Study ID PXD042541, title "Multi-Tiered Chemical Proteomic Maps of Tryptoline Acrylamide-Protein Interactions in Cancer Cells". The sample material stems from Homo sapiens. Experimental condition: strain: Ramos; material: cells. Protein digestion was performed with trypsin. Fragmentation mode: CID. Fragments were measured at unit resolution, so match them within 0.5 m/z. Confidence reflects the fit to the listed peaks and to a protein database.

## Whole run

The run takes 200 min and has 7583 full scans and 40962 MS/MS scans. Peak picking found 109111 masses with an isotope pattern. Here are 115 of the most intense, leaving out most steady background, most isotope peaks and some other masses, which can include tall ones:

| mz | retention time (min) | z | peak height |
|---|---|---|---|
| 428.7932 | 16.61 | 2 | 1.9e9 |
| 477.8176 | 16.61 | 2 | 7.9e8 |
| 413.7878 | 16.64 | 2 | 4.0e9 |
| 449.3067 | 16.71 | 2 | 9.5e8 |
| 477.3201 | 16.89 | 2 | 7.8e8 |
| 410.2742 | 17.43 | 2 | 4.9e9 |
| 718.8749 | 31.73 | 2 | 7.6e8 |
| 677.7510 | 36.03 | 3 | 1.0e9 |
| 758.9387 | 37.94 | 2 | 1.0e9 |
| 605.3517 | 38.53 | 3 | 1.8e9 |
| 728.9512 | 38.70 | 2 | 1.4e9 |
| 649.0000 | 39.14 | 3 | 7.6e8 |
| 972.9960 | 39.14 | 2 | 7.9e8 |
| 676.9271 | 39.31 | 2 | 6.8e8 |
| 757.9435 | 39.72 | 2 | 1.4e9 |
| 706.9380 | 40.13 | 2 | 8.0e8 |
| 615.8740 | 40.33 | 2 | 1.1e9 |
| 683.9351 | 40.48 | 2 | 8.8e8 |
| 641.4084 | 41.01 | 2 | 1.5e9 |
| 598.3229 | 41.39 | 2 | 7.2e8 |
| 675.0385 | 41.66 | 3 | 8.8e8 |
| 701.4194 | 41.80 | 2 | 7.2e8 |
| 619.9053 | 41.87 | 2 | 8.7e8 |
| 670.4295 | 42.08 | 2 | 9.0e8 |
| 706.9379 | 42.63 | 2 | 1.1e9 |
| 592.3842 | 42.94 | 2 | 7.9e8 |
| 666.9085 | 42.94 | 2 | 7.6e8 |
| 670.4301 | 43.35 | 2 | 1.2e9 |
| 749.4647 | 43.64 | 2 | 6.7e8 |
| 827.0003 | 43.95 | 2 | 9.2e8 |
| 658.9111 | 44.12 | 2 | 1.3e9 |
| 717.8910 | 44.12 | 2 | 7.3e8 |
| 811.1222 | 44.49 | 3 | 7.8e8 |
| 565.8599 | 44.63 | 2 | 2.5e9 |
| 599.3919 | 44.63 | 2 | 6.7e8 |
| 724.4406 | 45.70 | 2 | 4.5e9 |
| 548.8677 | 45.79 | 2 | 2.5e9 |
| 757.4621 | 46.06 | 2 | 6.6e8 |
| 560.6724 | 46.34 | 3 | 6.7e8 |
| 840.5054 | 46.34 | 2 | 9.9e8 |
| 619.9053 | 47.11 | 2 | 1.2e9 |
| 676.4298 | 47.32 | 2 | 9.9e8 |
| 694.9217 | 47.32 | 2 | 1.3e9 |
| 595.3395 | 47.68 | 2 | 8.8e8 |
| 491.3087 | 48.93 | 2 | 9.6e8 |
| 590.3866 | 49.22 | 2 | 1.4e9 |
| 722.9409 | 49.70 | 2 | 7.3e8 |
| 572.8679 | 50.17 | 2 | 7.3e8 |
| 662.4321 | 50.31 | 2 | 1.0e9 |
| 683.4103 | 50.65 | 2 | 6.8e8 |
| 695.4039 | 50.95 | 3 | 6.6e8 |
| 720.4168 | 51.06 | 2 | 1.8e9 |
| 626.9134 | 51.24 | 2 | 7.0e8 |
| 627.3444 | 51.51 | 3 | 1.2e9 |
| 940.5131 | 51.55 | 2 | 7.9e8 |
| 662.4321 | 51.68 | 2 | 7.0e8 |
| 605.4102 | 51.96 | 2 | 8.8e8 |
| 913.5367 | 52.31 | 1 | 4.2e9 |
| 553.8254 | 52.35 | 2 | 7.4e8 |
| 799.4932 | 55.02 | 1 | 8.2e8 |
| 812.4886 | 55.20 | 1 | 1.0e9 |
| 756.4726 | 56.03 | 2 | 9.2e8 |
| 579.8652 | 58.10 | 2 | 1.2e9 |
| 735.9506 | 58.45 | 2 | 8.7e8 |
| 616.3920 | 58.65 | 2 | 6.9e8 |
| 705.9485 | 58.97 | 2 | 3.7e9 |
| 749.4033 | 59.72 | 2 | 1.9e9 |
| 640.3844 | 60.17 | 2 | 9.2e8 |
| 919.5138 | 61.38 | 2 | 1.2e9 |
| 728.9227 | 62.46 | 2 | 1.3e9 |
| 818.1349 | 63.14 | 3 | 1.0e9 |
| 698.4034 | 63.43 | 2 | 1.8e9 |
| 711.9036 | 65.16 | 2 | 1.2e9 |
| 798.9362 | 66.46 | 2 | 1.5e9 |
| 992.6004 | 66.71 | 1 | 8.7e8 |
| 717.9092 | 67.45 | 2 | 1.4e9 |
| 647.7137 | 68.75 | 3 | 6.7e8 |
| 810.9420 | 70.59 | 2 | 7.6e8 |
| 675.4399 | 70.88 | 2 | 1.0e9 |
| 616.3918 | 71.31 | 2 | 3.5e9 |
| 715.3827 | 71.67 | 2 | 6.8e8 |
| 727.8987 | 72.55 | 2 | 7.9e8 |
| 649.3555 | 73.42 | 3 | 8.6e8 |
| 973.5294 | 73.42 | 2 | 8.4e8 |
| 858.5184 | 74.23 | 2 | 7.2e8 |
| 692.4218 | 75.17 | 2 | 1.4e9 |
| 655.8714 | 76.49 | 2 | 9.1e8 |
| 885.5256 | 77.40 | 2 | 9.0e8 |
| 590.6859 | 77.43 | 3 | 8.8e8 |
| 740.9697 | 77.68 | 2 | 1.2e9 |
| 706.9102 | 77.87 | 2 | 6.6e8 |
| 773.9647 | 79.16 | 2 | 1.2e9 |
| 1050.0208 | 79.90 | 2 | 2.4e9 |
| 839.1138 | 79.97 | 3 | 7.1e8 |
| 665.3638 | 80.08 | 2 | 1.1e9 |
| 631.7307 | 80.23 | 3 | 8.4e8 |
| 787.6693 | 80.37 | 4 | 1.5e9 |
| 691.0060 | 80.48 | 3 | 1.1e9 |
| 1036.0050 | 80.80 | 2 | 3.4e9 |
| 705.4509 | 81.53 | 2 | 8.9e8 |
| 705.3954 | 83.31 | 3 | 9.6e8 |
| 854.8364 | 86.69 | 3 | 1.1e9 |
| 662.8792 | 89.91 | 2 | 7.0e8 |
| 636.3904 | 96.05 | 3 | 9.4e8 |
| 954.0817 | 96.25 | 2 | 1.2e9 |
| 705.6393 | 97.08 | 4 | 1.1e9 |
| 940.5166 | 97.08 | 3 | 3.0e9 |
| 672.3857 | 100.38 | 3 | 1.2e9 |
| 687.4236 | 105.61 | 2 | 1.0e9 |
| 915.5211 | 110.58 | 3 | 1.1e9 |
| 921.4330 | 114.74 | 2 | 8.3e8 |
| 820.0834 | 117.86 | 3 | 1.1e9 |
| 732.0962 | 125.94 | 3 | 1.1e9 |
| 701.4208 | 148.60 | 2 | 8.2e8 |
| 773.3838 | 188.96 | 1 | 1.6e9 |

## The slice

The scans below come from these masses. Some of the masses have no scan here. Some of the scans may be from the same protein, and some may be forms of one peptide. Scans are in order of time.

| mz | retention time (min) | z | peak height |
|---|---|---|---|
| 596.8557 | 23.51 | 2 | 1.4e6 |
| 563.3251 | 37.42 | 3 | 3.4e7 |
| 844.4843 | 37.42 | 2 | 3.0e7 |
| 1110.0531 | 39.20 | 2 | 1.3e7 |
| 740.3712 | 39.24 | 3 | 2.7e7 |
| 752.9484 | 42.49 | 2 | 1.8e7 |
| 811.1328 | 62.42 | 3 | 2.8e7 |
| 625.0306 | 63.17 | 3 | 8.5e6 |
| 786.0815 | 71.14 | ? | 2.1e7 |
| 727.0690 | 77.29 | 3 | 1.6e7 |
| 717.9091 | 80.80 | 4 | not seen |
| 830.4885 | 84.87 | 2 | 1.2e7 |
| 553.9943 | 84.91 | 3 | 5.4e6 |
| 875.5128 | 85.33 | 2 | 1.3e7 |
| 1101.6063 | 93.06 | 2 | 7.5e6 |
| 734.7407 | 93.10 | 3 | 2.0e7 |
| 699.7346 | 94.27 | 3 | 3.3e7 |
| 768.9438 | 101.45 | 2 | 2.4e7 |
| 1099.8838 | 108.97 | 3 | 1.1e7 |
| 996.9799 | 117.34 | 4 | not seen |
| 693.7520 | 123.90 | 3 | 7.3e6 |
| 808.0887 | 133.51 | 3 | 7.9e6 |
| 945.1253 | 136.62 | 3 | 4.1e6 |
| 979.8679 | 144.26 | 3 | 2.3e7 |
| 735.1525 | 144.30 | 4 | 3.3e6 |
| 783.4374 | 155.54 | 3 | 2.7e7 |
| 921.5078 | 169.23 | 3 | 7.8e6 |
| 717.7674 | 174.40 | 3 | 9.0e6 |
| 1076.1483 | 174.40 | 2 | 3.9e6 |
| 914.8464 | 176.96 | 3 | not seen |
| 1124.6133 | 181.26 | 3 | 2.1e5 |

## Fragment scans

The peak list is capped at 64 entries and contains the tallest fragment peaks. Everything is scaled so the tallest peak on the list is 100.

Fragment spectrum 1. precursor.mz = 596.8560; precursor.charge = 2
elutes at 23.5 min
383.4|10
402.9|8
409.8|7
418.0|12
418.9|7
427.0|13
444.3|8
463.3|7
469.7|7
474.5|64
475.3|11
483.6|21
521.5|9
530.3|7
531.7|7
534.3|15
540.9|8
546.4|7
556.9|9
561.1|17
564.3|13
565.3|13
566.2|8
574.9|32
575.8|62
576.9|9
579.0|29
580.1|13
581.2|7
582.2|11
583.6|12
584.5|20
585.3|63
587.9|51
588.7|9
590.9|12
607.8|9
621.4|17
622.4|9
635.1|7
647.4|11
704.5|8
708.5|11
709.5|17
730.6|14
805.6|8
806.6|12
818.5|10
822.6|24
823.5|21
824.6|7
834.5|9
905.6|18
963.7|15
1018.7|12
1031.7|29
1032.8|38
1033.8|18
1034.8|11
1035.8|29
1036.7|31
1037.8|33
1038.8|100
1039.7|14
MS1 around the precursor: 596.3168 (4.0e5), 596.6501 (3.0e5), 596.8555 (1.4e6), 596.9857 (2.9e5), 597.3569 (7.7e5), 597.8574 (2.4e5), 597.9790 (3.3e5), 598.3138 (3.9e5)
Rank 1: (+304.21)-GTALGGGSIR
Probability: 90%
Not ruled out: none close
Assignments: y6 = 546.4, y8 = 730.6, b2 = 463.3, b3 = 534.3, b4 = 647.4, b5 = 704.5, b7 = 818.5, b8 = 905.6, b9 = 1018.7, p-H2O^2 = 587.9

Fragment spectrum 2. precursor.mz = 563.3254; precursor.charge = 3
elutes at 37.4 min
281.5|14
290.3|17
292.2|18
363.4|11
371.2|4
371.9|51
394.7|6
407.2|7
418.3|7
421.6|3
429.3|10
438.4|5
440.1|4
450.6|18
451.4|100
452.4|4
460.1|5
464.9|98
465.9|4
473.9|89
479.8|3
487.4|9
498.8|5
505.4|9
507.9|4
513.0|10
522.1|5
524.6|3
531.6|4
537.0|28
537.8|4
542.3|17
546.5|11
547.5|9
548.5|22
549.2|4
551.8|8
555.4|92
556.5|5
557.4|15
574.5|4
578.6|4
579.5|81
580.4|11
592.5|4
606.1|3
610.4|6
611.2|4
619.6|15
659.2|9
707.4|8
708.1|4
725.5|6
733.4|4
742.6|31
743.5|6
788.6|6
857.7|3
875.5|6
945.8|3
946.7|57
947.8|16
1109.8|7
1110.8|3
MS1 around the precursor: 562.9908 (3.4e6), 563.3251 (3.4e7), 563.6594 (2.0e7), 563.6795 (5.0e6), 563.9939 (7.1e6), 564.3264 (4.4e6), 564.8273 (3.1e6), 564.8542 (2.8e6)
Rank 1: (+304.21)-LSPGESAYQK(+304.21)
Probability: 99%
Not ruled out: none close
Assignments: y1 = 451.4, y2 = 579.5, y2^2 = 290.3, y3 = 742.6, y3^2 = 371.9, y8^2 = 592.5, b1 = 418.3, b2 = 505.4, b5 = 788.6, b6 = 875.5, b6^2 = 438.4, b7 = 946.7, b7^2 = 473.9, b8^2 = 555.4, b9^2 = 619.6, y3-NH3 = 725.5, b2-H2O = 487.4, b6-H2O^2 = 429.3, b7-H2O^2 = 464.9, b8-H2O^2 = 546.5, b9-H2O^2 = 610.4, a3 = 574.5, p-H2O^3 = 557.4, y1 M+1 = 452.4, y2 M+1 = 580.4, y3 M+1 = 743.5, b7 M+1 = 947.8

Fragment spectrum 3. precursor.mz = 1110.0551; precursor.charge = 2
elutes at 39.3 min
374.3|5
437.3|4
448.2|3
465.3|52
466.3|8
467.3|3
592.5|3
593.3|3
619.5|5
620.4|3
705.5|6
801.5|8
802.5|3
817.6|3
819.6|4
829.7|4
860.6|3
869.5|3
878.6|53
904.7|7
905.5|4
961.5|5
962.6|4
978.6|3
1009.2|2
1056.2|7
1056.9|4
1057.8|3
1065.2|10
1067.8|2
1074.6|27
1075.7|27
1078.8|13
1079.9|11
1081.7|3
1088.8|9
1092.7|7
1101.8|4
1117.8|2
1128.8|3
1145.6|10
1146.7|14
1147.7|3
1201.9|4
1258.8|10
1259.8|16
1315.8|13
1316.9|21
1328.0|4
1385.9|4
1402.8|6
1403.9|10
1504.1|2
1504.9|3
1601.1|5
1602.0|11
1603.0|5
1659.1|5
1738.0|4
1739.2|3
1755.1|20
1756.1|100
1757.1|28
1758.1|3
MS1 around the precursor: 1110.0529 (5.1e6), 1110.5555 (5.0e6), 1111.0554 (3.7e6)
Rank 1: (+304.21)-C(+57.02)PGPTSGPSPGTNLSGC(+57.02)IR
Probability: 99%
Not ruled out: none close
Assignments: y3 = 448.2, y5 = 592.5, y6 = 705.5, y7 = 819.6, y10 = 1074.6, y12 = 1258.8, y13 = 1315.8, y14 = 1402.8, y17^2 = 829.7, y18 = 1755.1, b1 = 465.3, b3 = 619.5, b5 = 817.6, b6 = 904.7, b7 = 961.5, b9 = 1145.6, y7-H2O = 801.5, y14-NH3 = 1385.9, y18-NH3 = 1738.0, a1 = 437.3, b1 M+1 = 466.3, b6 M+1 = 905.5, y18-NH3 M+1 = 1739.2

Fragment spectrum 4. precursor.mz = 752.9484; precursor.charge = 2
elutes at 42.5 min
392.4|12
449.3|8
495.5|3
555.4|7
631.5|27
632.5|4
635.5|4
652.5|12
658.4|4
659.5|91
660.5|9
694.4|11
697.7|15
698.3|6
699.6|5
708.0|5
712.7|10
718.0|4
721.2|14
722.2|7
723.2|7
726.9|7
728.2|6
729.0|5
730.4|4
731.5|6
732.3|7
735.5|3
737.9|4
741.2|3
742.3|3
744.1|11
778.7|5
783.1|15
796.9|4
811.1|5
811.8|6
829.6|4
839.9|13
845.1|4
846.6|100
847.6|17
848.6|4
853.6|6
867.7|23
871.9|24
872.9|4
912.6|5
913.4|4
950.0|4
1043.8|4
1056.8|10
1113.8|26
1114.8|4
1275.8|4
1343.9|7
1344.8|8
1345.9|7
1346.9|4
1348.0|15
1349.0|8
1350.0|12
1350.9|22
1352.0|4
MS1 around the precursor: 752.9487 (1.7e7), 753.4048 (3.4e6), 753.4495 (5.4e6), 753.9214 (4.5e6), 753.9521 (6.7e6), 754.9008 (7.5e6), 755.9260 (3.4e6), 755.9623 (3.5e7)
Rank 1: (+304.21)-SGPLPPPPPVSR
Probability: 90%
Not ruled out: none close
Assignments: y5 = 555.4, y6 = 652.5, y8 = 846.6, y10 = 1056.8, y11 = 1113.8, b1 = 392.4, b2 = 449.3, b4 = 659.5, b6 = 853.6, y6-NH3 = 635.5, y7-H2O = 731.5, y8-NH3 = 829.6, a4 = 631.5, p-H2O^2 = 744.1, b4 M+1 = 660.5, y8 M+1 = 847.6, y11 M+1 = 1114.8

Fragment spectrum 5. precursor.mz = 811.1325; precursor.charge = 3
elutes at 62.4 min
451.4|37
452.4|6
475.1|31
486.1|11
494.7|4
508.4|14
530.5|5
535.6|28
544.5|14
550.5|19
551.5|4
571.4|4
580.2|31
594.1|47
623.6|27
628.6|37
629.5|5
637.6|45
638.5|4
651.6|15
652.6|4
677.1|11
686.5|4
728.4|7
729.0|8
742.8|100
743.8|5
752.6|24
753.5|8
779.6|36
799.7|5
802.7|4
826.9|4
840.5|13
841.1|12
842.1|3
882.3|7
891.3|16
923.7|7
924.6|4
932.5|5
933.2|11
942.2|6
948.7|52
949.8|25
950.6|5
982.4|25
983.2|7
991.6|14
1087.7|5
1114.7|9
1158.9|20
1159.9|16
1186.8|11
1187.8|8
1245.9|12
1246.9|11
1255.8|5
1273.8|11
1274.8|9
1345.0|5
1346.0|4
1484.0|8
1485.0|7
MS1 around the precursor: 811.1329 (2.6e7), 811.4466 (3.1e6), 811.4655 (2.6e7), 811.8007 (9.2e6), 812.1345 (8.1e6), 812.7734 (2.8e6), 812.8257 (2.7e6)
Rank 1: (+304.21)-EHASGDSVVSPLPVTTVK(+304.21)
Probability: 99%
Not ruled out: none close
Assignments: y1 = 451.4, y2 = 550.5, y3 = 651.6, y4 = 752.6, y6 = 948.7, y6^2 = 475.1, y8 = 1158.9, y8^2 = 580.2, y9 = 1245.9, y9^2 = 623.6, y10 = 1345.0, b2 = 571.4, b8 = 1087.7, b8^2 = 544.5, b9 = 1186.8, b9^2 = 594.1, b10 = 1273.8, b10^2 = 637.6, b12 = 1484.0, b12^2 = 742.8, b14^2 = 840.5, b15^2 = 891.3, b10-H2O = 1255.8, b10-H2O^2 = 628.6, b11-H2O^2 = 677.1, y1 M+1 = 452.4, y2 M+1 = 551.5, y3 M+1 = 652.6, y4 M+1 = 753.5, y6 M+1 = 949.8, y8 M+1 = 1159.9, b9 M+1 = 1187.8, y9 M+1 = 1246.9, b10 M+1 = 1274.8, y10 M+1 = 1346.0, b12 M+1 = 1485.0

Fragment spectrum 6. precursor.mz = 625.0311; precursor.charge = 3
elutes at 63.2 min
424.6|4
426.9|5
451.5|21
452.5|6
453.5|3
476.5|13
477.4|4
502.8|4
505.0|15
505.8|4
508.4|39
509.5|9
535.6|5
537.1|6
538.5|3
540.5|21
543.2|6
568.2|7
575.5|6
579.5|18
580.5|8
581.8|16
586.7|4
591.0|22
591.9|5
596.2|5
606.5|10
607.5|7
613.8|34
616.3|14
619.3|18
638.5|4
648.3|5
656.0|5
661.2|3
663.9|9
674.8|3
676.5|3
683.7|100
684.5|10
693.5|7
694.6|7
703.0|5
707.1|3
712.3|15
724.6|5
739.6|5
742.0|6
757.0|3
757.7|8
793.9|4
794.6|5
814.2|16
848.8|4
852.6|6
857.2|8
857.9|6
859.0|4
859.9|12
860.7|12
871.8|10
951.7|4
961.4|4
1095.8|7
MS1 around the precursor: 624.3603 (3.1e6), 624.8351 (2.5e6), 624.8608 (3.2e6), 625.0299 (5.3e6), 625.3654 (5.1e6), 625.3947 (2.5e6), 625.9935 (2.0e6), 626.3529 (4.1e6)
Rank 1: (+304.21)-GDVYLVGATNAGK(+304.21)
Probability: 99%
Not ruled out: none close
Assignments: y1 = 451.5, y2 = 508.4, y3 = 579.5, y4 = 693.5, y5 = 794.6, y9^2 = 568.2, b4 = 739.6, b5 = 852.6, b6 = 951.7, b6^2 = 476.5, b7^2 = 505.0, b8^2 = 540.5, b9^2 = 591.0, b11^2 = 683.7, b12^2 = 712.3, p-H2O^3 = 619.3, y1 M+1 = 452.5, y2 M+1 = 509.5, y3 M+1 = 580.5

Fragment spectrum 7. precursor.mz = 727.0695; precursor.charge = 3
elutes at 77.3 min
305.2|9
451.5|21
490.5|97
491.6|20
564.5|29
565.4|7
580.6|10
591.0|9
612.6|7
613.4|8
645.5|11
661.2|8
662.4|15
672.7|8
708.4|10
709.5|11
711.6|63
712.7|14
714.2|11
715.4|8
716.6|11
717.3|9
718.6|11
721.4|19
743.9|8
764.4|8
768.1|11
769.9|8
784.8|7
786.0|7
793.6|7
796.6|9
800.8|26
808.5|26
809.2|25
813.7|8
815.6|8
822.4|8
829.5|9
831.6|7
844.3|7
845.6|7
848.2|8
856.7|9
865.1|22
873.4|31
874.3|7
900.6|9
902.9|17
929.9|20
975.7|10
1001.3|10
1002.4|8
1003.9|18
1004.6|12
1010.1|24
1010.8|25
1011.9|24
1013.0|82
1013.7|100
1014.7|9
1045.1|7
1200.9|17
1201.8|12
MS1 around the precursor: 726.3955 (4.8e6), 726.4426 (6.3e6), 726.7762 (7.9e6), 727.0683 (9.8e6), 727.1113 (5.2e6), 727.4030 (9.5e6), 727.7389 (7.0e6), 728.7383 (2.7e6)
Rank 1: (+304.21)-ALGVAVGGGVDGSRDELFR
Probability: 99%
Not ruled out: none close
Assignments: y4 = 564.5, y8^2 = 490.5, y15^2 = 768.1, y18^2 = 902.9, b4 = 645.5, b5 = 716.6, b6 = 815.6, b11 = 1200.9, b16^2 = 873.4, y5-NH3 = 662.4, b15^2 or y16-H2O^2 = 808.5, b17^2 or b8 = 929.9, p-H2O^3 = 721.4, y4 M+1 = 565.4, b11 M+1 = 1201.8

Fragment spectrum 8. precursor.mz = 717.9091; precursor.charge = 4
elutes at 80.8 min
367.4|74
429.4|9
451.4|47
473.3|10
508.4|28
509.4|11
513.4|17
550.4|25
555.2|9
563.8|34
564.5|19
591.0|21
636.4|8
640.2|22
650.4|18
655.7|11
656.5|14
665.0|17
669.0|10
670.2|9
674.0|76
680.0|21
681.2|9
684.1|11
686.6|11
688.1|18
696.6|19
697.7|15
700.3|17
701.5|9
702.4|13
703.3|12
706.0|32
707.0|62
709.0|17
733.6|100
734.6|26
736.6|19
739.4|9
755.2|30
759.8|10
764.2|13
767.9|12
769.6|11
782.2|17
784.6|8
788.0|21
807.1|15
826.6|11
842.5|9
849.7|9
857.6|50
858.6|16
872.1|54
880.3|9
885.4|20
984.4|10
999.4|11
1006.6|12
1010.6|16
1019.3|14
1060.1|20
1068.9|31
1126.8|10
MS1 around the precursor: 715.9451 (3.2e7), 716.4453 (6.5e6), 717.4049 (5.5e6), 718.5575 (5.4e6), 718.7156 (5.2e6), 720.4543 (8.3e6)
Rank 1: (+304.21)-SVPPATPATPTSPATVDAAVPGAGK(+304.21)
Probability: 90%
Not ruled out: none close
Assignments: y1 = 451.4, y2 = 508.4, y4 = 636.4, y5 = 733.6, y5^2 = 367.4, y16^2 = 872.1, y19^2 = 1006.6, b6 = 857.6, b9 = 1126.8, b13^2 = 755.2, b19^2 = 1019.3, b20^2 = 1068.9, b2-H2O = 473.3, y2 M+1 = 509.4, y5 M+1 = 734.6, b6 M+1 = 858.6

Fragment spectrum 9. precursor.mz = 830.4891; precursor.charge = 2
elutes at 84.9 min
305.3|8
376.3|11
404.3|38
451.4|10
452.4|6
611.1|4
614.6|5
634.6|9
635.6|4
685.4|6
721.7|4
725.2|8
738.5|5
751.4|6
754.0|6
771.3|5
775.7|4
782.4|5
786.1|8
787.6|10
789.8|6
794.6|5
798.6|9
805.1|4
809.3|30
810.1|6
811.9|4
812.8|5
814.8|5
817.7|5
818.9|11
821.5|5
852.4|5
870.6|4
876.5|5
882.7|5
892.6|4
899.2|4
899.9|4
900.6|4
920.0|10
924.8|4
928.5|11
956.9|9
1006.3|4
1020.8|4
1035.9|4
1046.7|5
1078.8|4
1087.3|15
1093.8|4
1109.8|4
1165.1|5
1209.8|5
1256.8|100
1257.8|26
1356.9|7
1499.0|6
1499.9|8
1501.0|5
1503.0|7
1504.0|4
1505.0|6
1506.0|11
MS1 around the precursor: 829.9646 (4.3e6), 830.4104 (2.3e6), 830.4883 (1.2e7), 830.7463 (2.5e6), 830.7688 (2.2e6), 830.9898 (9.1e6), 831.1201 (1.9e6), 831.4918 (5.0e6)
Rank 1: (+304.21)-VPLALQTSIEER
Probability: 90%
Not ruled out: none close
Assignments: y9 = 1046.7, y11 = 1256.8, b1 = 404.3, b3 = 614.6, b4 = 685.4, b5 = 798.6, b10 = 1356.9, b9-H2O = 1209.8, a1 = 376.3, p-H2O^2 = 821.5, y11 M+1 = 1257.8

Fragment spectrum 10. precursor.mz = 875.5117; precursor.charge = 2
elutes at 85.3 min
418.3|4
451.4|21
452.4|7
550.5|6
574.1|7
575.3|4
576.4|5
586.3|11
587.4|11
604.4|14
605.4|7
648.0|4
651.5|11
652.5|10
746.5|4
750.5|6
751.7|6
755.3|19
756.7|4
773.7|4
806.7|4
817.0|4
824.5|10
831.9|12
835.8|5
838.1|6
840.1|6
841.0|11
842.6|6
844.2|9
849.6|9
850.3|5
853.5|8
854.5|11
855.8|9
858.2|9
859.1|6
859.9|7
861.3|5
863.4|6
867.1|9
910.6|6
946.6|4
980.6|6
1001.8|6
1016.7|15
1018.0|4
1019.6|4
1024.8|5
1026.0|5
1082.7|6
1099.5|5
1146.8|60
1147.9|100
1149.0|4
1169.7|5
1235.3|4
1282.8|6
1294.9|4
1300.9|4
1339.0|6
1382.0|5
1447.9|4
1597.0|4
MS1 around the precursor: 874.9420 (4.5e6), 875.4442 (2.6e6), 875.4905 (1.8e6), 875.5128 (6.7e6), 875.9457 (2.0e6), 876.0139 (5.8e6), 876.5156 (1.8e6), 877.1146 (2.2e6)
Rank 1: LQQSFPGIEVTVK(+304.21)
Probability: 99%
Not ruled out: none close
Assignments: y1 = 451.4, y2 = 550.5, y3 = 651.5, y4 = 750.5, y8 = 1146.8, y11^2 = 755.3, b5 = 604.4, b10 = 1099.5, b5-H2O = 586.3, b5-NH3 = 587.4, b8-H2O = 853.5, b8-NH3 = 854.5, b10-NH3 = 1082.7, b12-NH3 = 1282.8, a5 = 576.4, y1 M+1 = 452.4, b5 M+1 = 605.4

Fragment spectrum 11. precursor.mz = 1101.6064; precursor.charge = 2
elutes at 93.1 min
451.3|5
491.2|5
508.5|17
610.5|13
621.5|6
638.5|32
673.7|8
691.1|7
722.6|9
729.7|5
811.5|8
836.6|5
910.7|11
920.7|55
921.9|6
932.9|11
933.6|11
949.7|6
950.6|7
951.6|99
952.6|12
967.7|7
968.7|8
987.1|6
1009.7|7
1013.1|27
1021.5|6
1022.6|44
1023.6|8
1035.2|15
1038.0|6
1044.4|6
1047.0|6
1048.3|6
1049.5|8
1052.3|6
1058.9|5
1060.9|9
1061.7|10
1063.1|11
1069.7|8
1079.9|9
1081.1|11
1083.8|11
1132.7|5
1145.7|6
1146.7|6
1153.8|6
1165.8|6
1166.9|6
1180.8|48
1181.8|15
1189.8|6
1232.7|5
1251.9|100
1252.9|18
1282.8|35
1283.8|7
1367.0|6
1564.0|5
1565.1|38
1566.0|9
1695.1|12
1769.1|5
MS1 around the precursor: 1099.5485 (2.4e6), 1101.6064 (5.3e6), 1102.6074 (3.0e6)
Rank 1: (+304.21)-EGFPTDAPYPTTLGK(+304.21)
Probability: 99%
Not ruled out: none close
Assignments: y2 = 508.5, y3 = 621.5, y4 = 722.6, y6 = 920.7, y7 = 1083.8, y8 = 1180.8, y9 = 1251.9, y10 = 1367.0, y12 = 1565.1, y14 = 1769.1, b3 = 638.5, b5 = 836.6, b6 = 951.6, b7 = 1022.6, b9 = 1282.8, b6-H2O = 933.6, b12-H2O = 1564.0, a3 = 610.5, b13 or y13-NH3 = 1695.1, y6 M+1 = 921.9, b6 M+1 = 952.6, b7 M+1 = 1023.6, y8 M+1 = 1181.8, y9 M+1 = 1252.9, b9 M+1 = 1283.8, y12 M+1 = 1566.0

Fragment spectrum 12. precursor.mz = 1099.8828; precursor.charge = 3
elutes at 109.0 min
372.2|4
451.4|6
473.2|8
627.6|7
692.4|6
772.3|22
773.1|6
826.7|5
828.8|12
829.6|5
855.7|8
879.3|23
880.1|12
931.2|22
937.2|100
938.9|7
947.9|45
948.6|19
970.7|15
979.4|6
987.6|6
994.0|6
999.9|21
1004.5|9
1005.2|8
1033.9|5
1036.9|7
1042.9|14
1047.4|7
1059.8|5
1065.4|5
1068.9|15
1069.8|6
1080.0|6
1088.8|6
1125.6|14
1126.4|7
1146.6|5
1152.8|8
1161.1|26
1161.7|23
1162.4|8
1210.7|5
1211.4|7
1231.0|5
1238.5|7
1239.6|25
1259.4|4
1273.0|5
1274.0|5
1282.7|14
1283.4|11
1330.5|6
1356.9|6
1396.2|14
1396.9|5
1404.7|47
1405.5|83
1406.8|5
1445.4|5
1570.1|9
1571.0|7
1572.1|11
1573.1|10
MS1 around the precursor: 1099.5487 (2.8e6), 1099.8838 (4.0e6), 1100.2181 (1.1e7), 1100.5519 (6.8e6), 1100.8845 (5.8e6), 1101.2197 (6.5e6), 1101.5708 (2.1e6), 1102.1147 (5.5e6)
Rank 1: (+42.01)-MESTPFSGVANQIHTLC(+57.02)ERPTYGEVK(+304.21)
Probability: 90%
Not ruled out: none close
Assignments: y1 = 451.4, y8^2 = 627.6, y10^2 = 772.3, y11^2 = 828.8, y13^2 = 947.9, y14^2 = 1004.5, y17^2 = 1161.1, y19^2 = 1238.5, y20^2 = 1282.7, b8 = 879.3, b3-H2O = 372.2, b4-H2O = 473.2

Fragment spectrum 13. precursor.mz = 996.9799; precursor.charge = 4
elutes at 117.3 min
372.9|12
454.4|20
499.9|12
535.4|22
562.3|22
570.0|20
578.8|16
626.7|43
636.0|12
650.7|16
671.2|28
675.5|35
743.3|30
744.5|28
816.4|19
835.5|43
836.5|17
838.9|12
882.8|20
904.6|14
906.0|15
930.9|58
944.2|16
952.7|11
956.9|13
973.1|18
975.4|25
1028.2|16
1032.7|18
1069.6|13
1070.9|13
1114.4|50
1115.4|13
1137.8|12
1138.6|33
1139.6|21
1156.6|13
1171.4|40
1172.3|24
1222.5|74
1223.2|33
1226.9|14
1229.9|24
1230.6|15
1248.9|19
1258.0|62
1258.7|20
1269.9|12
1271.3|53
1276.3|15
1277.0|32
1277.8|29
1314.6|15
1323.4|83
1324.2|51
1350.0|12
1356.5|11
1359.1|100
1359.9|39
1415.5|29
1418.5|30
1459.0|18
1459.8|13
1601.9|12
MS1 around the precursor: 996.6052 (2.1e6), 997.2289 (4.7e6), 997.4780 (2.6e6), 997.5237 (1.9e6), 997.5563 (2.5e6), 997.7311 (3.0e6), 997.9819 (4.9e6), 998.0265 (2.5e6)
Rank 1: (+304.21)-EAGIC(+57.02)YASIAMATDYDC(+57.02)WK(+304.21)EHEEAVSVDR
Probability: 99%
Not ruled out: none close
Assignments: y8 = 904.6, y14^2 = 1032.7, y15^2 = 1114.4, y15^3 = 743.3, y16^2 = 1171.4, y17^2 = 1222.5, y18^2 = 1258.0, y18^3 = 838.9, y19^2 = 1323.4, y19^3 = 882.8, y20^2 = 1359.1, y21^2 = 1415.5, y21^3 = 944.2, y22^2 = 1459.0, y22^3 = 973.1, b3 = 562.3, b4 = 675.5, b5 = 835.5, b7 = 1069.6, b8 = 1156.6, b22^3 = 1070.9, b24^3 = 1137.8, b28^3 = 1271.3, b8-H2O = 1138.6, b15-H2O^2 = 952.7, b5 M+1 = 836.5, b8-H2O M+1 = 1139.6

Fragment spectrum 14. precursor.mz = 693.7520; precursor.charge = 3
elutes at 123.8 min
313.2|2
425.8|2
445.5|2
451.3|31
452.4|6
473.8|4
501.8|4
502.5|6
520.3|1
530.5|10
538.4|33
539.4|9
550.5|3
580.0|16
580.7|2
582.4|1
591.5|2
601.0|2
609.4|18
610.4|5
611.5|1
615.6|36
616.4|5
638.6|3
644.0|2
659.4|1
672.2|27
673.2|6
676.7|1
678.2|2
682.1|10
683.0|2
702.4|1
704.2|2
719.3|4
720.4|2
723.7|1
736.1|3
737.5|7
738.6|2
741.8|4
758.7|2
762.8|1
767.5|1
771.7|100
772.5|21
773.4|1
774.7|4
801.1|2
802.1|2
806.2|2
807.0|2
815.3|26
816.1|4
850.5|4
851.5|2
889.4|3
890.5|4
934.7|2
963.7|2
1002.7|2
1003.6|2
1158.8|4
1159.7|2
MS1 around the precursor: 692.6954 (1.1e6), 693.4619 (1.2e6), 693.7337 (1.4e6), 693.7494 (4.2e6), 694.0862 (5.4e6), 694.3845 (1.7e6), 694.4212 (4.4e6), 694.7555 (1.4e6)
Rank 1: (+304.21)-LEDQVIGVALQASK(+304.21)
Probability: 99%
Not ruled out: none close
Assignments: y1 = 451.3, y2 = 538.4, y3 = 609.4, y4 = 737.5, y5 = 850.5, b5 = 889.4, b8 = 1158.8, b8^2 = 580.0, b9^2 = 615.6, b10^2 = 672.2, b11^2 = 736.1, b12^2 = 771.7, b13^2 = 815.3, y7-NH3 = 1003.6, b7^2 or y8-H2O^2 = 530.5, y1 M+1 = 452.4, y3 M+1 = 610.4, y4 M+1 = 738.6, y5 M+1 = 851.5, b8 M+1 = 1159.7

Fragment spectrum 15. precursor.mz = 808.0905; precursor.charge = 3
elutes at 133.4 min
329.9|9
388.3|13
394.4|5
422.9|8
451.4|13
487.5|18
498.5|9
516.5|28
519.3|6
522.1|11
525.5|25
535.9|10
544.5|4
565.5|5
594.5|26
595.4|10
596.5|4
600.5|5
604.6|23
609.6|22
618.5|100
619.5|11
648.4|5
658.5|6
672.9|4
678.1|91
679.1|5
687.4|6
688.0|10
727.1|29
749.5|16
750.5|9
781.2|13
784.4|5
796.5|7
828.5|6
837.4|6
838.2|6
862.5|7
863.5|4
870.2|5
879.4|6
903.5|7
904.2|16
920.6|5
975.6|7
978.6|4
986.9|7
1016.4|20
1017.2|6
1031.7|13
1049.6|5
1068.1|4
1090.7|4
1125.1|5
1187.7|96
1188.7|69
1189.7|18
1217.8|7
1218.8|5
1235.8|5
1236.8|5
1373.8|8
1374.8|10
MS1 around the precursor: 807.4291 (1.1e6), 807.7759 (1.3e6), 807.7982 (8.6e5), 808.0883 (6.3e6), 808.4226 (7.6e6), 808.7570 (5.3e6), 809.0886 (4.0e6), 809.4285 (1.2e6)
Rank 1: EDFPQK(+304.21)WPDLLTEMVNR
Probability: 99%
Not ruled out: none close
Assignments: y3 = 388.3, y4 = 519.3, y5 = 648.4, y6 = 749.5, y7 = 862.5, y8 = 975.6, y9 = 1090.7, y10 = 1187.7, y10^2 = 594.5, y11 = 1373.8, y11^2 = 687.4, y14^2 = 1016.4, y14^3 = 678.1, y15^3 = 727.1, b6 = 1049.6, b6^2 = 525.5, b7 = 1235.8, b7^2 = 618.5, b10^2 = 781.2, b11^2 = 837.4, b6-H2O = 1031.7, b7-H2O = 1217.8, y6 M+1 = 750.5, y7 M+1 = 863.5, y10 M+1 = 1188.7, b7-H2O M+1 = 1218.8, b7 M+1 = 1236.8

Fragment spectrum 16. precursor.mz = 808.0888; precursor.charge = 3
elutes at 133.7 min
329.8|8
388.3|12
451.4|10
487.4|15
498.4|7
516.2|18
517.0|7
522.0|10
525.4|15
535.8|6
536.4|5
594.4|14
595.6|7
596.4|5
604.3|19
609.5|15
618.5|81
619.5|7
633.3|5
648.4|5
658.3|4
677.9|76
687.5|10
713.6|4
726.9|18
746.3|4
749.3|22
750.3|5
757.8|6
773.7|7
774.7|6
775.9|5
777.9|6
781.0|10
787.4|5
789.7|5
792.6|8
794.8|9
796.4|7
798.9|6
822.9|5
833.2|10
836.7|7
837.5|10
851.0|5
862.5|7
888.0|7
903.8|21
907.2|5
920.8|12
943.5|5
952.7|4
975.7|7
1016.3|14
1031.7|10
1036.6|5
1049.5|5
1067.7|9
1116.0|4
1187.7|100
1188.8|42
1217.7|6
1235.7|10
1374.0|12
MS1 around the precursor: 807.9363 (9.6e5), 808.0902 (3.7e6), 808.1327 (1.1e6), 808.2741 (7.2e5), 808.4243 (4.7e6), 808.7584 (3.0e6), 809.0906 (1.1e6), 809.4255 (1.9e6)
The same precursor as scan 15 and at about the same time. The peaks in common include that scan's y7, y8, y10, y10^2, y11^2, y14^2, y14^3 and y15^3.
Rank 1: EDFPQK(+304.21)WPDLLTEMVNR
Probability: 99%
Not ruled out: none close
Assignments: y3 = 388.3, y5 = 648.4, y7 = 862.5, y8 = 975.7, y10 = 1187.7, y10^2 = 594.4, y11^2 = 687.5, y12^2 = 903.8, y14^2 = 1016.3, y14^3 = 677.9, y15^3 = 726.9, b6 = 1049.5, b6^2 = 525.4, b7 = 1235.7, b7^2 = 618.5, b10^2 = 781.0, b11^2 = 837.5, b12^2 = 888.0, b13^2 = 952.7, b15^2 = 1067.7, b6-H2O = 1031.7, b7-H2O = 1217.7, b13-H2O^2 = 943.5, y10 M+1 = 1188.8

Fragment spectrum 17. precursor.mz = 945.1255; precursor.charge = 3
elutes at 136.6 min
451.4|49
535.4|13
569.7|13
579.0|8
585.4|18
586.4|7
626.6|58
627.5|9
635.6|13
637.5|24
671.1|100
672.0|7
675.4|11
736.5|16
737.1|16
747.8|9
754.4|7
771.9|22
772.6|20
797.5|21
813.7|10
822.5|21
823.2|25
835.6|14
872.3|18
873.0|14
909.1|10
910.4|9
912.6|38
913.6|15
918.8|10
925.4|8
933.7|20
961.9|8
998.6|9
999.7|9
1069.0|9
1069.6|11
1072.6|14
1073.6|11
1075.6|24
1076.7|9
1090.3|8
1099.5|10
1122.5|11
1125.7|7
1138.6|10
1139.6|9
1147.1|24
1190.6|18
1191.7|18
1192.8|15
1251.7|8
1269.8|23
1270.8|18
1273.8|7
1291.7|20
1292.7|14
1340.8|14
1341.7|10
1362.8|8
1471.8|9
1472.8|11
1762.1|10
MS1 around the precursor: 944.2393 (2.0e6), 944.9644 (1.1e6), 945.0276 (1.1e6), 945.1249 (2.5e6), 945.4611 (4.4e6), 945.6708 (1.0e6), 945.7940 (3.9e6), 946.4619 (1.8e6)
Compared with scan 13, this peptide measures about 1151.54 Da lighter. Shared peaks include that scan's b4, b5 and b7. Moved by the same mass, divided by the ion's charge: that scan's y19^2 to 747.8 (y9^2 here).
Rank 1: (+304.21)-EAGIC(+57.02)YASIAMATDYDC(+57.02)WK(+304.21)
Probability: 99%
Not ruled out: none close
Assignments: y1 = 451.4, y2 = 637.5, y3 = 797.5, y4 = 912.6, y5 = 1075.6, y6 = 1190.6, y7 = 1291.7, y8 = 1362.8, y9^2 = 747.8, y13^2 = 918.8, b4 = 675.4, b5 = 835.6, b6 = 998.6, b7 = 1069.6, b8^2 = 579.0, b9 = 1269.8, b9^2 = 635.6, b10 = 1340.8, b10^2 = 671.1, b11 = 1471.8, b11^2 = 736.5, b12^2 = 771.9, b13^2 = 822.5, b15^2 = 961.9, y7-H2O = 1273.8, b8-H2O = 1138.6, b9-H2O = 1251.7, b9-H2O^2 = 626.6, b13-H2O^2 = 813.7, b17-H2O^2 = 1090.3, y4 M+1 = 913.6, y5 M+1 = 1076.7, b8-H2O M+1 = 1139.6, b9 M+1 = 1270.8, y7 M+1 = 1292.7, b10 M+1 = 1341.7

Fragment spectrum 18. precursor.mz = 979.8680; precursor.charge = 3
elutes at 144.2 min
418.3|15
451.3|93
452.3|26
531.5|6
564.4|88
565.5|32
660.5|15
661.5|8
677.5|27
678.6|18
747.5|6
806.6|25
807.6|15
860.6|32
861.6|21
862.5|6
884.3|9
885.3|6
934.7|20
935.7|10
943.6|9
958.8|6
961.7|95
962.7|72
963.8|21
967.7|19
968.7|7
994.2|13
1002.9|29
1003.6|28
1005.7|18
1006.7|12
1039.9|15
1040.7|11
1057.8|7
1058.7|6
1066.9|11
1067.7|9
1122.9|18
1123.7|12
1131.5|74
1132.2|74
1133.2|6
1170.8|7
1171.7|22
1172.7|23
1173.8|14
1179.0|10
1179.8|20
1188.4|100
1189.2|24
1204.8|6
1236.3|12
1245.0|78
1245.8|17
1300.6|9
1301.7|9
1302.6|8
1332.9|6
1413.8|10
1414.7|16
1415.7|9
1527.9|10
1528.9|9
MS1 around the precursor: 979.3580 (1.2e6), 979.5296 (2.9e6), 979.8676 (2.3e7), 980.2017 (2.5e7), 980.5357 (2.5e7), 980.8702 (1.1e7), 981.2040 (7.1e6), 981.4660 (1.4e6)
Rank 1: (+304.21)-LLESLTPLC(+57.02)EDDNQAQEIIK(+304.21)
Probability: 99%
Not ruled out: none close
Assignments: y1 = 451.3, y2 = 564.4, y3 = 677.5, y4 = 806.6, y5 = 934.7, y6 = 1005.7, y12^2 = 884.3, y15^2 = 1039.9, b1 = 418.3, b2 = 531.5, b3 = 660.5, b4 = 747.5, b5 = 860.6, b6 = 961.7, b7 = 1058.7, b8 = 1171.7, b17^2 = 1131.5, b6-H2O = 943.6, b16-H2O^2 = 1057.8, y1 M+1 = 452.3, y2 M+1 = 565.5, b3 M+1 = 661.5, y4 M+1 = 807.6, b5 M+1 = 861.6, y5 M+1 = 935.7, b6 M+1 = 962.7, y6 M+1 = 1006.7

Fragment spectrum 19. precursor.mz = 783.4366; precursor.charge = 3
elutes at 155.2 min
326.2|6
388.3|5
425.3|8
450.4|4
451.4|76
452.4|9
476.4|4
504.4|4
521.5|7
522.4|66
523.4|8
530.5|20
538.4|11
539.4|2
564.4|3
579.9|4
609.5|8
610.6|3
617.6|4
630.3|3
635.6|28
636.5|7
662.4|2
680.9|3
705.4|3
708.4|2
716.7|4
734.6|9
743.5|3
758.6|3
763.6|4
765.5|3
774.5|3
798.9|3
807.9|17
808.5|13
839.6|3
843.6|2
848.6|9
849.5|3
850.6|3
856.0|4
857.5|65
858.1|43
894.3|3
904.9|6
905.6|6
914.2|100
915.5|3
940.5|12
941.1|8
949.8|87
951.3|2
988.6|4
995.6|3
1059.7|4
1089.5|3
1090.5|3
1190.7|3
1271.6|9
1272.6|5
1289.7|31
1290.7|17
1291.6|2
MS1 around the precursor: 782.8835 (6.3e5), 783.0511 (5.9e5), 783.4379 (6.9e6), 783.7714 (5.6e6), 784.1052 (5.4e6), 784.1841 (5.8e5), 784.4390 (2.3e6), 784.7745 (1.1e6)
Rank 1: TWGADVINMTTVPEVVLAK(+304.21)
Probability: 99%
Not ruled out: none close
Assignments: y1 = 451.4, y2 = 522.4, y3 = 635.6, y4 = 734.6, y7 = 1059.7, y7^2 = 530.5, y8^2 = 579.9, y10^2 = 680.9, b6 = 630.3, b7 = 743.5, b9 = 988.6, b10 = 1089.5, b11 = 1190.7, b12 = 1289.7, b14^2 = 758.6, b15^2 = 807.9, b17^2 = 914.2, b18^2 = 949.8, y2-H2O = 504.4, y3-H2O = 617.6, b12-H2O = 1271.6, b15-H2O^2 = 798.9, b16-H2O^2 = 848.6, b18-H2O^2 = 940.5, b8 or b16^2 = 857.5, y1 M+1 = 452.4, y2 M+1 = 523.4, b12 M+1 = 1290.7

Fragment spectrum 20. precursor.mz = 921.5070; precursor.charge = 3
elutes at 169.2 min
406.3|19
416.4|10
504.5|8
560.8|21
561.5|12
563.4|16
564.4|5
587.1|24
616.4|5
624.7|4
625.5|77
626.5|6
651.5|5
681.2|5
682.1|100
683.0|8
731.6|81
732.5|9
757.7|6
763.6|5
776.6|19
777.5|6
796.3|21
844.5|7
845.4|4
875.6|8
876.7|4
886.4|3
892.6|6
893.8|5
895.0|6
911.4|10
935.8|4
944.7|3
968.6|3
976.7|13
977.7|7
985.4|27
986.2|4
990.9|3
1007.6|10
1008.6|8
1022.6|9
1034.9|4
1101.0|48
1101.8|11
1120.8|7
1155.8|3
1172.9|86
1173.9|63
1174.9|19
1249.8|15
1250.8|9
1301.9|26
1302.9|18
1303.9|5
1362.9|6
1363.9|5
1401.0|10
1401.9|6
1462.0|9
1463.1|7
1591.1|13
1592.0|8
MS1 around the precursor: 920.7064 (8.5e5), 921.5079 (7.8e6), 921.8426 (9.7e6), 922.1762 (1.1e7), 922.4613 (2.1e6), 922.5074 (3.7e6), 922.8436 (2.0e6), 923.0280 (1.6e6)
Rank 1: (+304.21)-TPPYEDLEIVEPVTVNVFLQR
Probability: 99%
Not ruled out: none close
Assignments: y3 = 416.4, y4 = 563.4, y6 = 776.6, y7 = 875.6, y8 = 976.7, y10 = 1172.9, y10^2 = 587.1, y11 = 1301.9, y11^2 = 651.5, y12 = 1401.0, y13^2 = 757.7, b1 = 406.3, b4 = 763.6, b5 = 892.6, b6 = 1007.6, b7 = 1120.8, b8 = 1249.8, b8^2 = 625.5, b9 = 1362.9, b9^2 = 682.1, b10 = 1462.0, b10^2 = 731.6, b11 = 1591.1, b11^2 = 796.3, b12^2 = 844.5, b14^2 = 944.7, b17^2 = 1101.0, y10-NH3 = 1155.8, b14-H2O^2 = 935.8, b15-H2O^2 = 985.4, y4 M+1 = 564.4, y6 M+1 = 777.5, y7 M+1 = 876.7, y8 M+1 = 977.7, b6 M+1 = 1008.6, y10 M+1 = 1173.9, b8 M+1 = 1250.8, y11 M+1 = 1302.9, b9 M+1 = 1363.9, y12 M+1 = 1401.9, b10 M+1 = 1463.1, b11 M+1 = 1592.0

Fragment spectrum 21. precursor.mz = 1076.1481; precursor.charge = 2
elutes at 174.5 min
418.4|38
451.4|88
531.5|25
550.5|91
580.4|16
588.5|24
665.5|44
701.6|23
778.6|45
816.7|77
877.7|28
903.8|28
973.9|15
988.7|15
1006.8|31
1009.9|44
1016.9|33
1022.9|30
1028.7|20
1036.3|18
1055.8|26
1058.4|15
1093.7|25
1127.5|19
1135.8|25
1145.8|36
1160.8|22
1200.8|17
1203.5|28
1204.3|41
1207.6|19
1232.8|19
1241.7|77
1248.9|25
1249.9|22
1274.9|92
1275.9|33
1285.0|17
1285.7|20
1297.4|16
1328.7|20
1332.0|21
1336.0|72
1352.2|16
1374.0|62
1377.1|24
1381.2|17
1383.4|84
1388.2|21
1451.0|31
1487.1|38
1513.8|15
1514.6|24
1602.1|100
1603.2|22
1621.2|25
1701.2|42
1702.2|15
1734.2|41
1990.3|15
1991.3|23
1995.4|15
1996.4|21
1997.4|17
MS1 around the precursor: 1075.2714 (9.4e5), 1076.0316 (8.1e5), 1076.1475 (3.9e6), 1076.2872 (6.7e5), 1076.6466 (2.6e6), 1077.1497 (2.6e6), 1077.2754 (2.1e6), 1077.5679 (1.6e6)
Rank 1: (+304.21)-ILGLDSLEEVLDVK(+304.21)
Probability: 99%
Not ruled out: none close
Assignments: y1 = 451.4, y2 = 550.5, y3 = 665.5, y4 = 778.6, y5 = 877.7, y6 = 1006.8, y7 = 1135.8, y8 = 1248.9, y9 = 1336.0, y10 = 1451.0, y12 = 1621.2, y13 = 1734.2, b1 = 418.4, b2 = 531.5, b3 = 588.5, b4 = 701.6, b5 = 816.7, b6 = 903.8, b7 = 1016.9, b8 = 1145.8, b9 = 1274.9, b10 = 1374.0, b11 = 1487.1, b12 = 1602.1, b13 = 1701.2, y8 M+1 = 1249.9, b9 M+1 = 1275.9, b12 M+1 = 1603.2, b13 M+1 = 1702.2

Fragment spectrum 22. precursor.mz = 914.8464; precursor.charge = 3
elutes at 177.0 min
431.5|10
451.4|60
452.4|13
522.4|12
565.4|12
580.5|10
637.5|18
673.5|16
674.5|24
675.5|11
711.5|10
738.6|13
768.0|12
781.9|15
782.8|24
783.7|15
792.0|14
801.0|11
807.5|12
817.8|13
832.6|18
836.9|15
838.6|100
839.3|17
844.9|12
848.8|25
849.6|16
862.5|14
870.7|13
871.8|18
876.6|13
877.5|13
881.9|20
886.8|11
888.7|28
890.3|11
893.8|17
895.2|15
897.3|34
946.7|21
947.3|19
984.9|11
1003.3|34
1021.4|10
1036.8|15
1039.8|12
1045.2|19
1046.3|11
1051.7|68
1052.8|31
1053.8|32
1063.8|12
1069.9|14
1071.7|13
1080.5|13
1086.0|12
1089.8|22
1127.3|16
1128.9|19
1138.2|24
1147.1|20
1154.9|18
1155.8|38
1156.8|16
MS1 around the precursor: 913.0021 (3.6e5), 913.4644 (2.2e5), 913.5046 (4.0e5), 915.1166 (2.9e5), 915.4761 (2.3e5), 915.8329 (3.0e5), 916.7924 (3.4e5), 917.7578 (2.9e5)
Rank 1: (+304.21)-SYGSQEPLAALLEEVITDAK(+304.21)
Probability: 90%
Not ruled out: none close
Assignments: y1 = 451.4, y2 = 522.4, y3 = 637.5, y4 = 738.6, b11^2 = 711.5, b12^2 = 768.0, b13^2 = 832.6, b14^2 = 897.3, b15^2 = 946.7, b16^2 = 1003.3, b17^2 = 1053.8, y1 M+1 = 452.4

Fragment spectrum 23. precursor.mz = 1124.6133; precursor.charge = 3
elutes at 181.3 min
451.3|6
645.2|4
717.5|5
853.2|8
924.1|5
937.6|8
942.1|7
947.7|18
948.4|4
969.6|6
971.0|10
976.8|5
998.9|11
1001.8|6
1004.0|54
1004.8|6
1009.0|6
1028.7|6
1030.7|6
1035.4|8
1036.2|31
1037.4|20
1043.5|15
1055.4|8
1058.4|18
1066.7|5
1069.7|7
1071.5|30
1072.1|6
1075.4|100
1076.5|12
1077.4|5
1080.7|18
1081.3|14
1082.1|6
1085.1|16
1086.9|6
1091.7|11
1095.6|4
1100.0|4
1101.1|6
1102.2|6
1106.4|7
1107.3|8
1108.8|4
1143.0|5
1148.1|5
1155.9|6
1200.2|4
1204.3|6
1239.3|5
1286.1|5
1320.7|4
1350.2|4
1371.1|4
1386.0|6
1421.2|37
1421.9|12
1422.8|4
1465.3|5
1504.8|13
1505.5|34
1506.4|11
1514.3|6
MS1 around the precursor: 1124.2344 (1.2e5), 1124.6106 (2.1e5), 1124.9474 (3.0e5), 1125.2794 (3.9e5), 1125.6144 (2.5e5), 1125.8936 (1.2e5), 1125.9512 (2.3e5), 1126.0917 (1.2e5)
Rank 1: (+304.21)-VPSMVSTSLNAEALQYLQGYLQAASVTLL
Probability: 60%
Not ruled out: something unlisted (40%)
Assignments: b10 = 1320.7, b14^2 = 853.2, b16^2 = 998.9, b17^2 = 1055.4, b24^2 = 1421.2, b26-H2O^2 = 1504.8

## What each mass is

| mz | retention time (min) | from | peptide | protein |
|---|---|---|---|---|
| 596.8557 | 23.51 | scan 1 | (+304.21)-GTALGGGSIR | WIPF1 |
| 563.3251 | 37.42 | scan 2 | (+304.21)-LSPGESAYQK(+304.21) | PPP1R18 |
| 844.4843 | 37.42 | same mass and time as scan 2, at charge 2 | (+304.21)-LSPGESAYQK(+304.21) | PPP1R18 |
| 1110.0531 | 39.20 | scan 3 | (+304.21)-C(+57.02)PGPTSGPSPGTNLSGC(+57.02)IR | IRAG2 |
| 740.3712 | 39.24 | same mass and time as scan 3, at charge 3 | (+304.21)-C(+57.02)PGPTSGPSPGTNLSGC(+57.02)IR | IRAG2 |
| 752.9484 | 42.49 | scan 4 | (+304.21)-SGPLPPPPPVSR | WIPF1 |
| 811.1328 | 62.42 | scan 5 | (+304.21)-EHASGDSVVSPLPVTTVK(+304.21) | IRAG2 |
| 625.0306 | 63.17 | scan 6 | (+304.21)-GDVYLVGATNAGK(+304.21) | NOA1 |
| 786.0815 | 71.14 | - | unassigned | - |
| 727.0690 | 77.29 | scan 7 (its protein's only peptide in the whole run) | (+304.21)-ALGVAVGGGVDGSRDELFR | STX18 (rests on one peptide) |
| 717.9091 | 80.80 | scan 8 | (+304.21)-SVPPATPATPTSPATVDAAVPGAGK(+304.21) | PPP1R18 |
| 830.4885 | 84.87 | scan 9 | (+304.21)-VPLALQTSIEER | DEPDC1B |
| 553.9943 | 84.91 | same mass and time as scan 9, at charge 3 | (+304.21)-VPLALQTSIEER | DEPDC1B |
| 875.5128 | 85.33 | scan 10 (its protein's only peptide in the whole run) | LQQSFPGIEVTVK(+304.21) | RNASEH2A (rests on one peptide) |
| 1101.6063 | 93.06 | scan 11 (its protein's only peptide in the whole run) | (+304.21)-EGFPTDAPYPTTLGK(+304.21) | ZNF8 (rests on one peptide) |
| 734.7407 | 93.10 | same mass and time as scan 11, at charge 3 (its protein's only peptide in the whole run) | (+304.21)-EGFPTDAPYPTTLGK(+304.21) | ZNF8 (rests on one peptide) |
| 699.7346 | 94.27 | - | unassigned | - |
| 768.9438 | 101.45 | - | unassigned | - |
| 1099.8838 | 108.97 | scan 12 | (+42.01)-MESTPFSGVANQIHTLC(+57.02)ERPTYGEVK(+304.21) | IRAG2 |
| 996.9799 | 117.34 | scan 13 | (+304.21)-EAGIC(+57.02)YASIAMATDYDC(+57.02)WK(+304.21)EHEEAVSVDR | MTAP |
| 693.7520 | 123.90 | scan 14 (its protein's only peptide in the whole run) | (+304.21)-LEDQVIGVALQASK(+304.21) | QSER1 (rests on one peptide) |
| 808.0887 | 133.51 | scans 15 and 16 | EDFPQK(+304.21)WPDLLTEMVNR | CSE1L |
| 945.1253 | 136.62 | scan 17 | (+304.21)-EAGIC(+57.02)YASIAMATDYDC(+57.02)WK(+304.21) | MTAP |
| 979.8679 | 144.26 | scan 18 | (+304.21)-LLESLTPLC(+57.02)EDDNQAQEIIK(+304.21) | IRAG2 |
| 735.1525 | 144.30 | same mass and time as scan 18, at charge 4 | (+304.21)-LLESLTPLC(+57.02)EDDNQAQEIIK(+304.21) | IRAG2 |
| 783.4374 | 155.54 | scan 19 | TWGADVINMTTVPEVVLAK(+304.21) | MTAP |
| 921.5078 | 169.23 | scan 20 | (+304.21)-TPPYEDLEIVEPVTVNVFLQR | RELB |
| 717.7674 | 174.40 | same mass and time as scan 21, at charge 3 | (+304.21)-ILGLDSLEEVLDVK(+304.21) | DEPDC1B |
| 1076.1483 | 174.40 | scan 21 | (+304.21)-ILGLDSLEEVLDVK(+304.21) | DEPDC1B |
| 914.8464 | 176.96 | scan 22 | (+304.21)-SYGSQEPLAALLEEVITDAK(+304.21) | DEPDC1B |
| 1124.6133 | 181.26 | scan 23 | (+304.21)-VPSMVSTSLNAEALQYLQGYLQAASVTLL (uncertain) | CSE1L, if the peptide is right |

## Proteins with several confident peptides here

- Scans 1 and 4: 2 peptides of WAS/WASL-interacting protein family member 1 (WIPF1, O43516). These scans cover residues 227-236 and 376-387 of its 503 residues.
- Scans 2 and 8: 2 peptides of Phostensin (PPP1R18, Q6NYC8). These scans cover residues 223-232 and 479-503 of its 613 residues.
- Scans 3, 5, 12 and 18: 4 peptides of Inositol 1,4,5-triphosphate receptor associated 2 (IRAG2, Q12912). These scans cover residues 1-26, 38-56, 176-193 and 256-275 of its 555 residues.
- Scans 9, 21 and 22: 3 peptides of DEP domain-containing protein 1B (DEPDC1B, Q8WUY9). These scans cover residues 197-210, 395-406 and 445-464 of its 529 residues.
- Scans 13, 17 and 19: 3 peptides of S-methyl-5'-thioadenosine phosphorylase (MTAP, Q13126). These scans cover residues 188-235 of its 283 residues.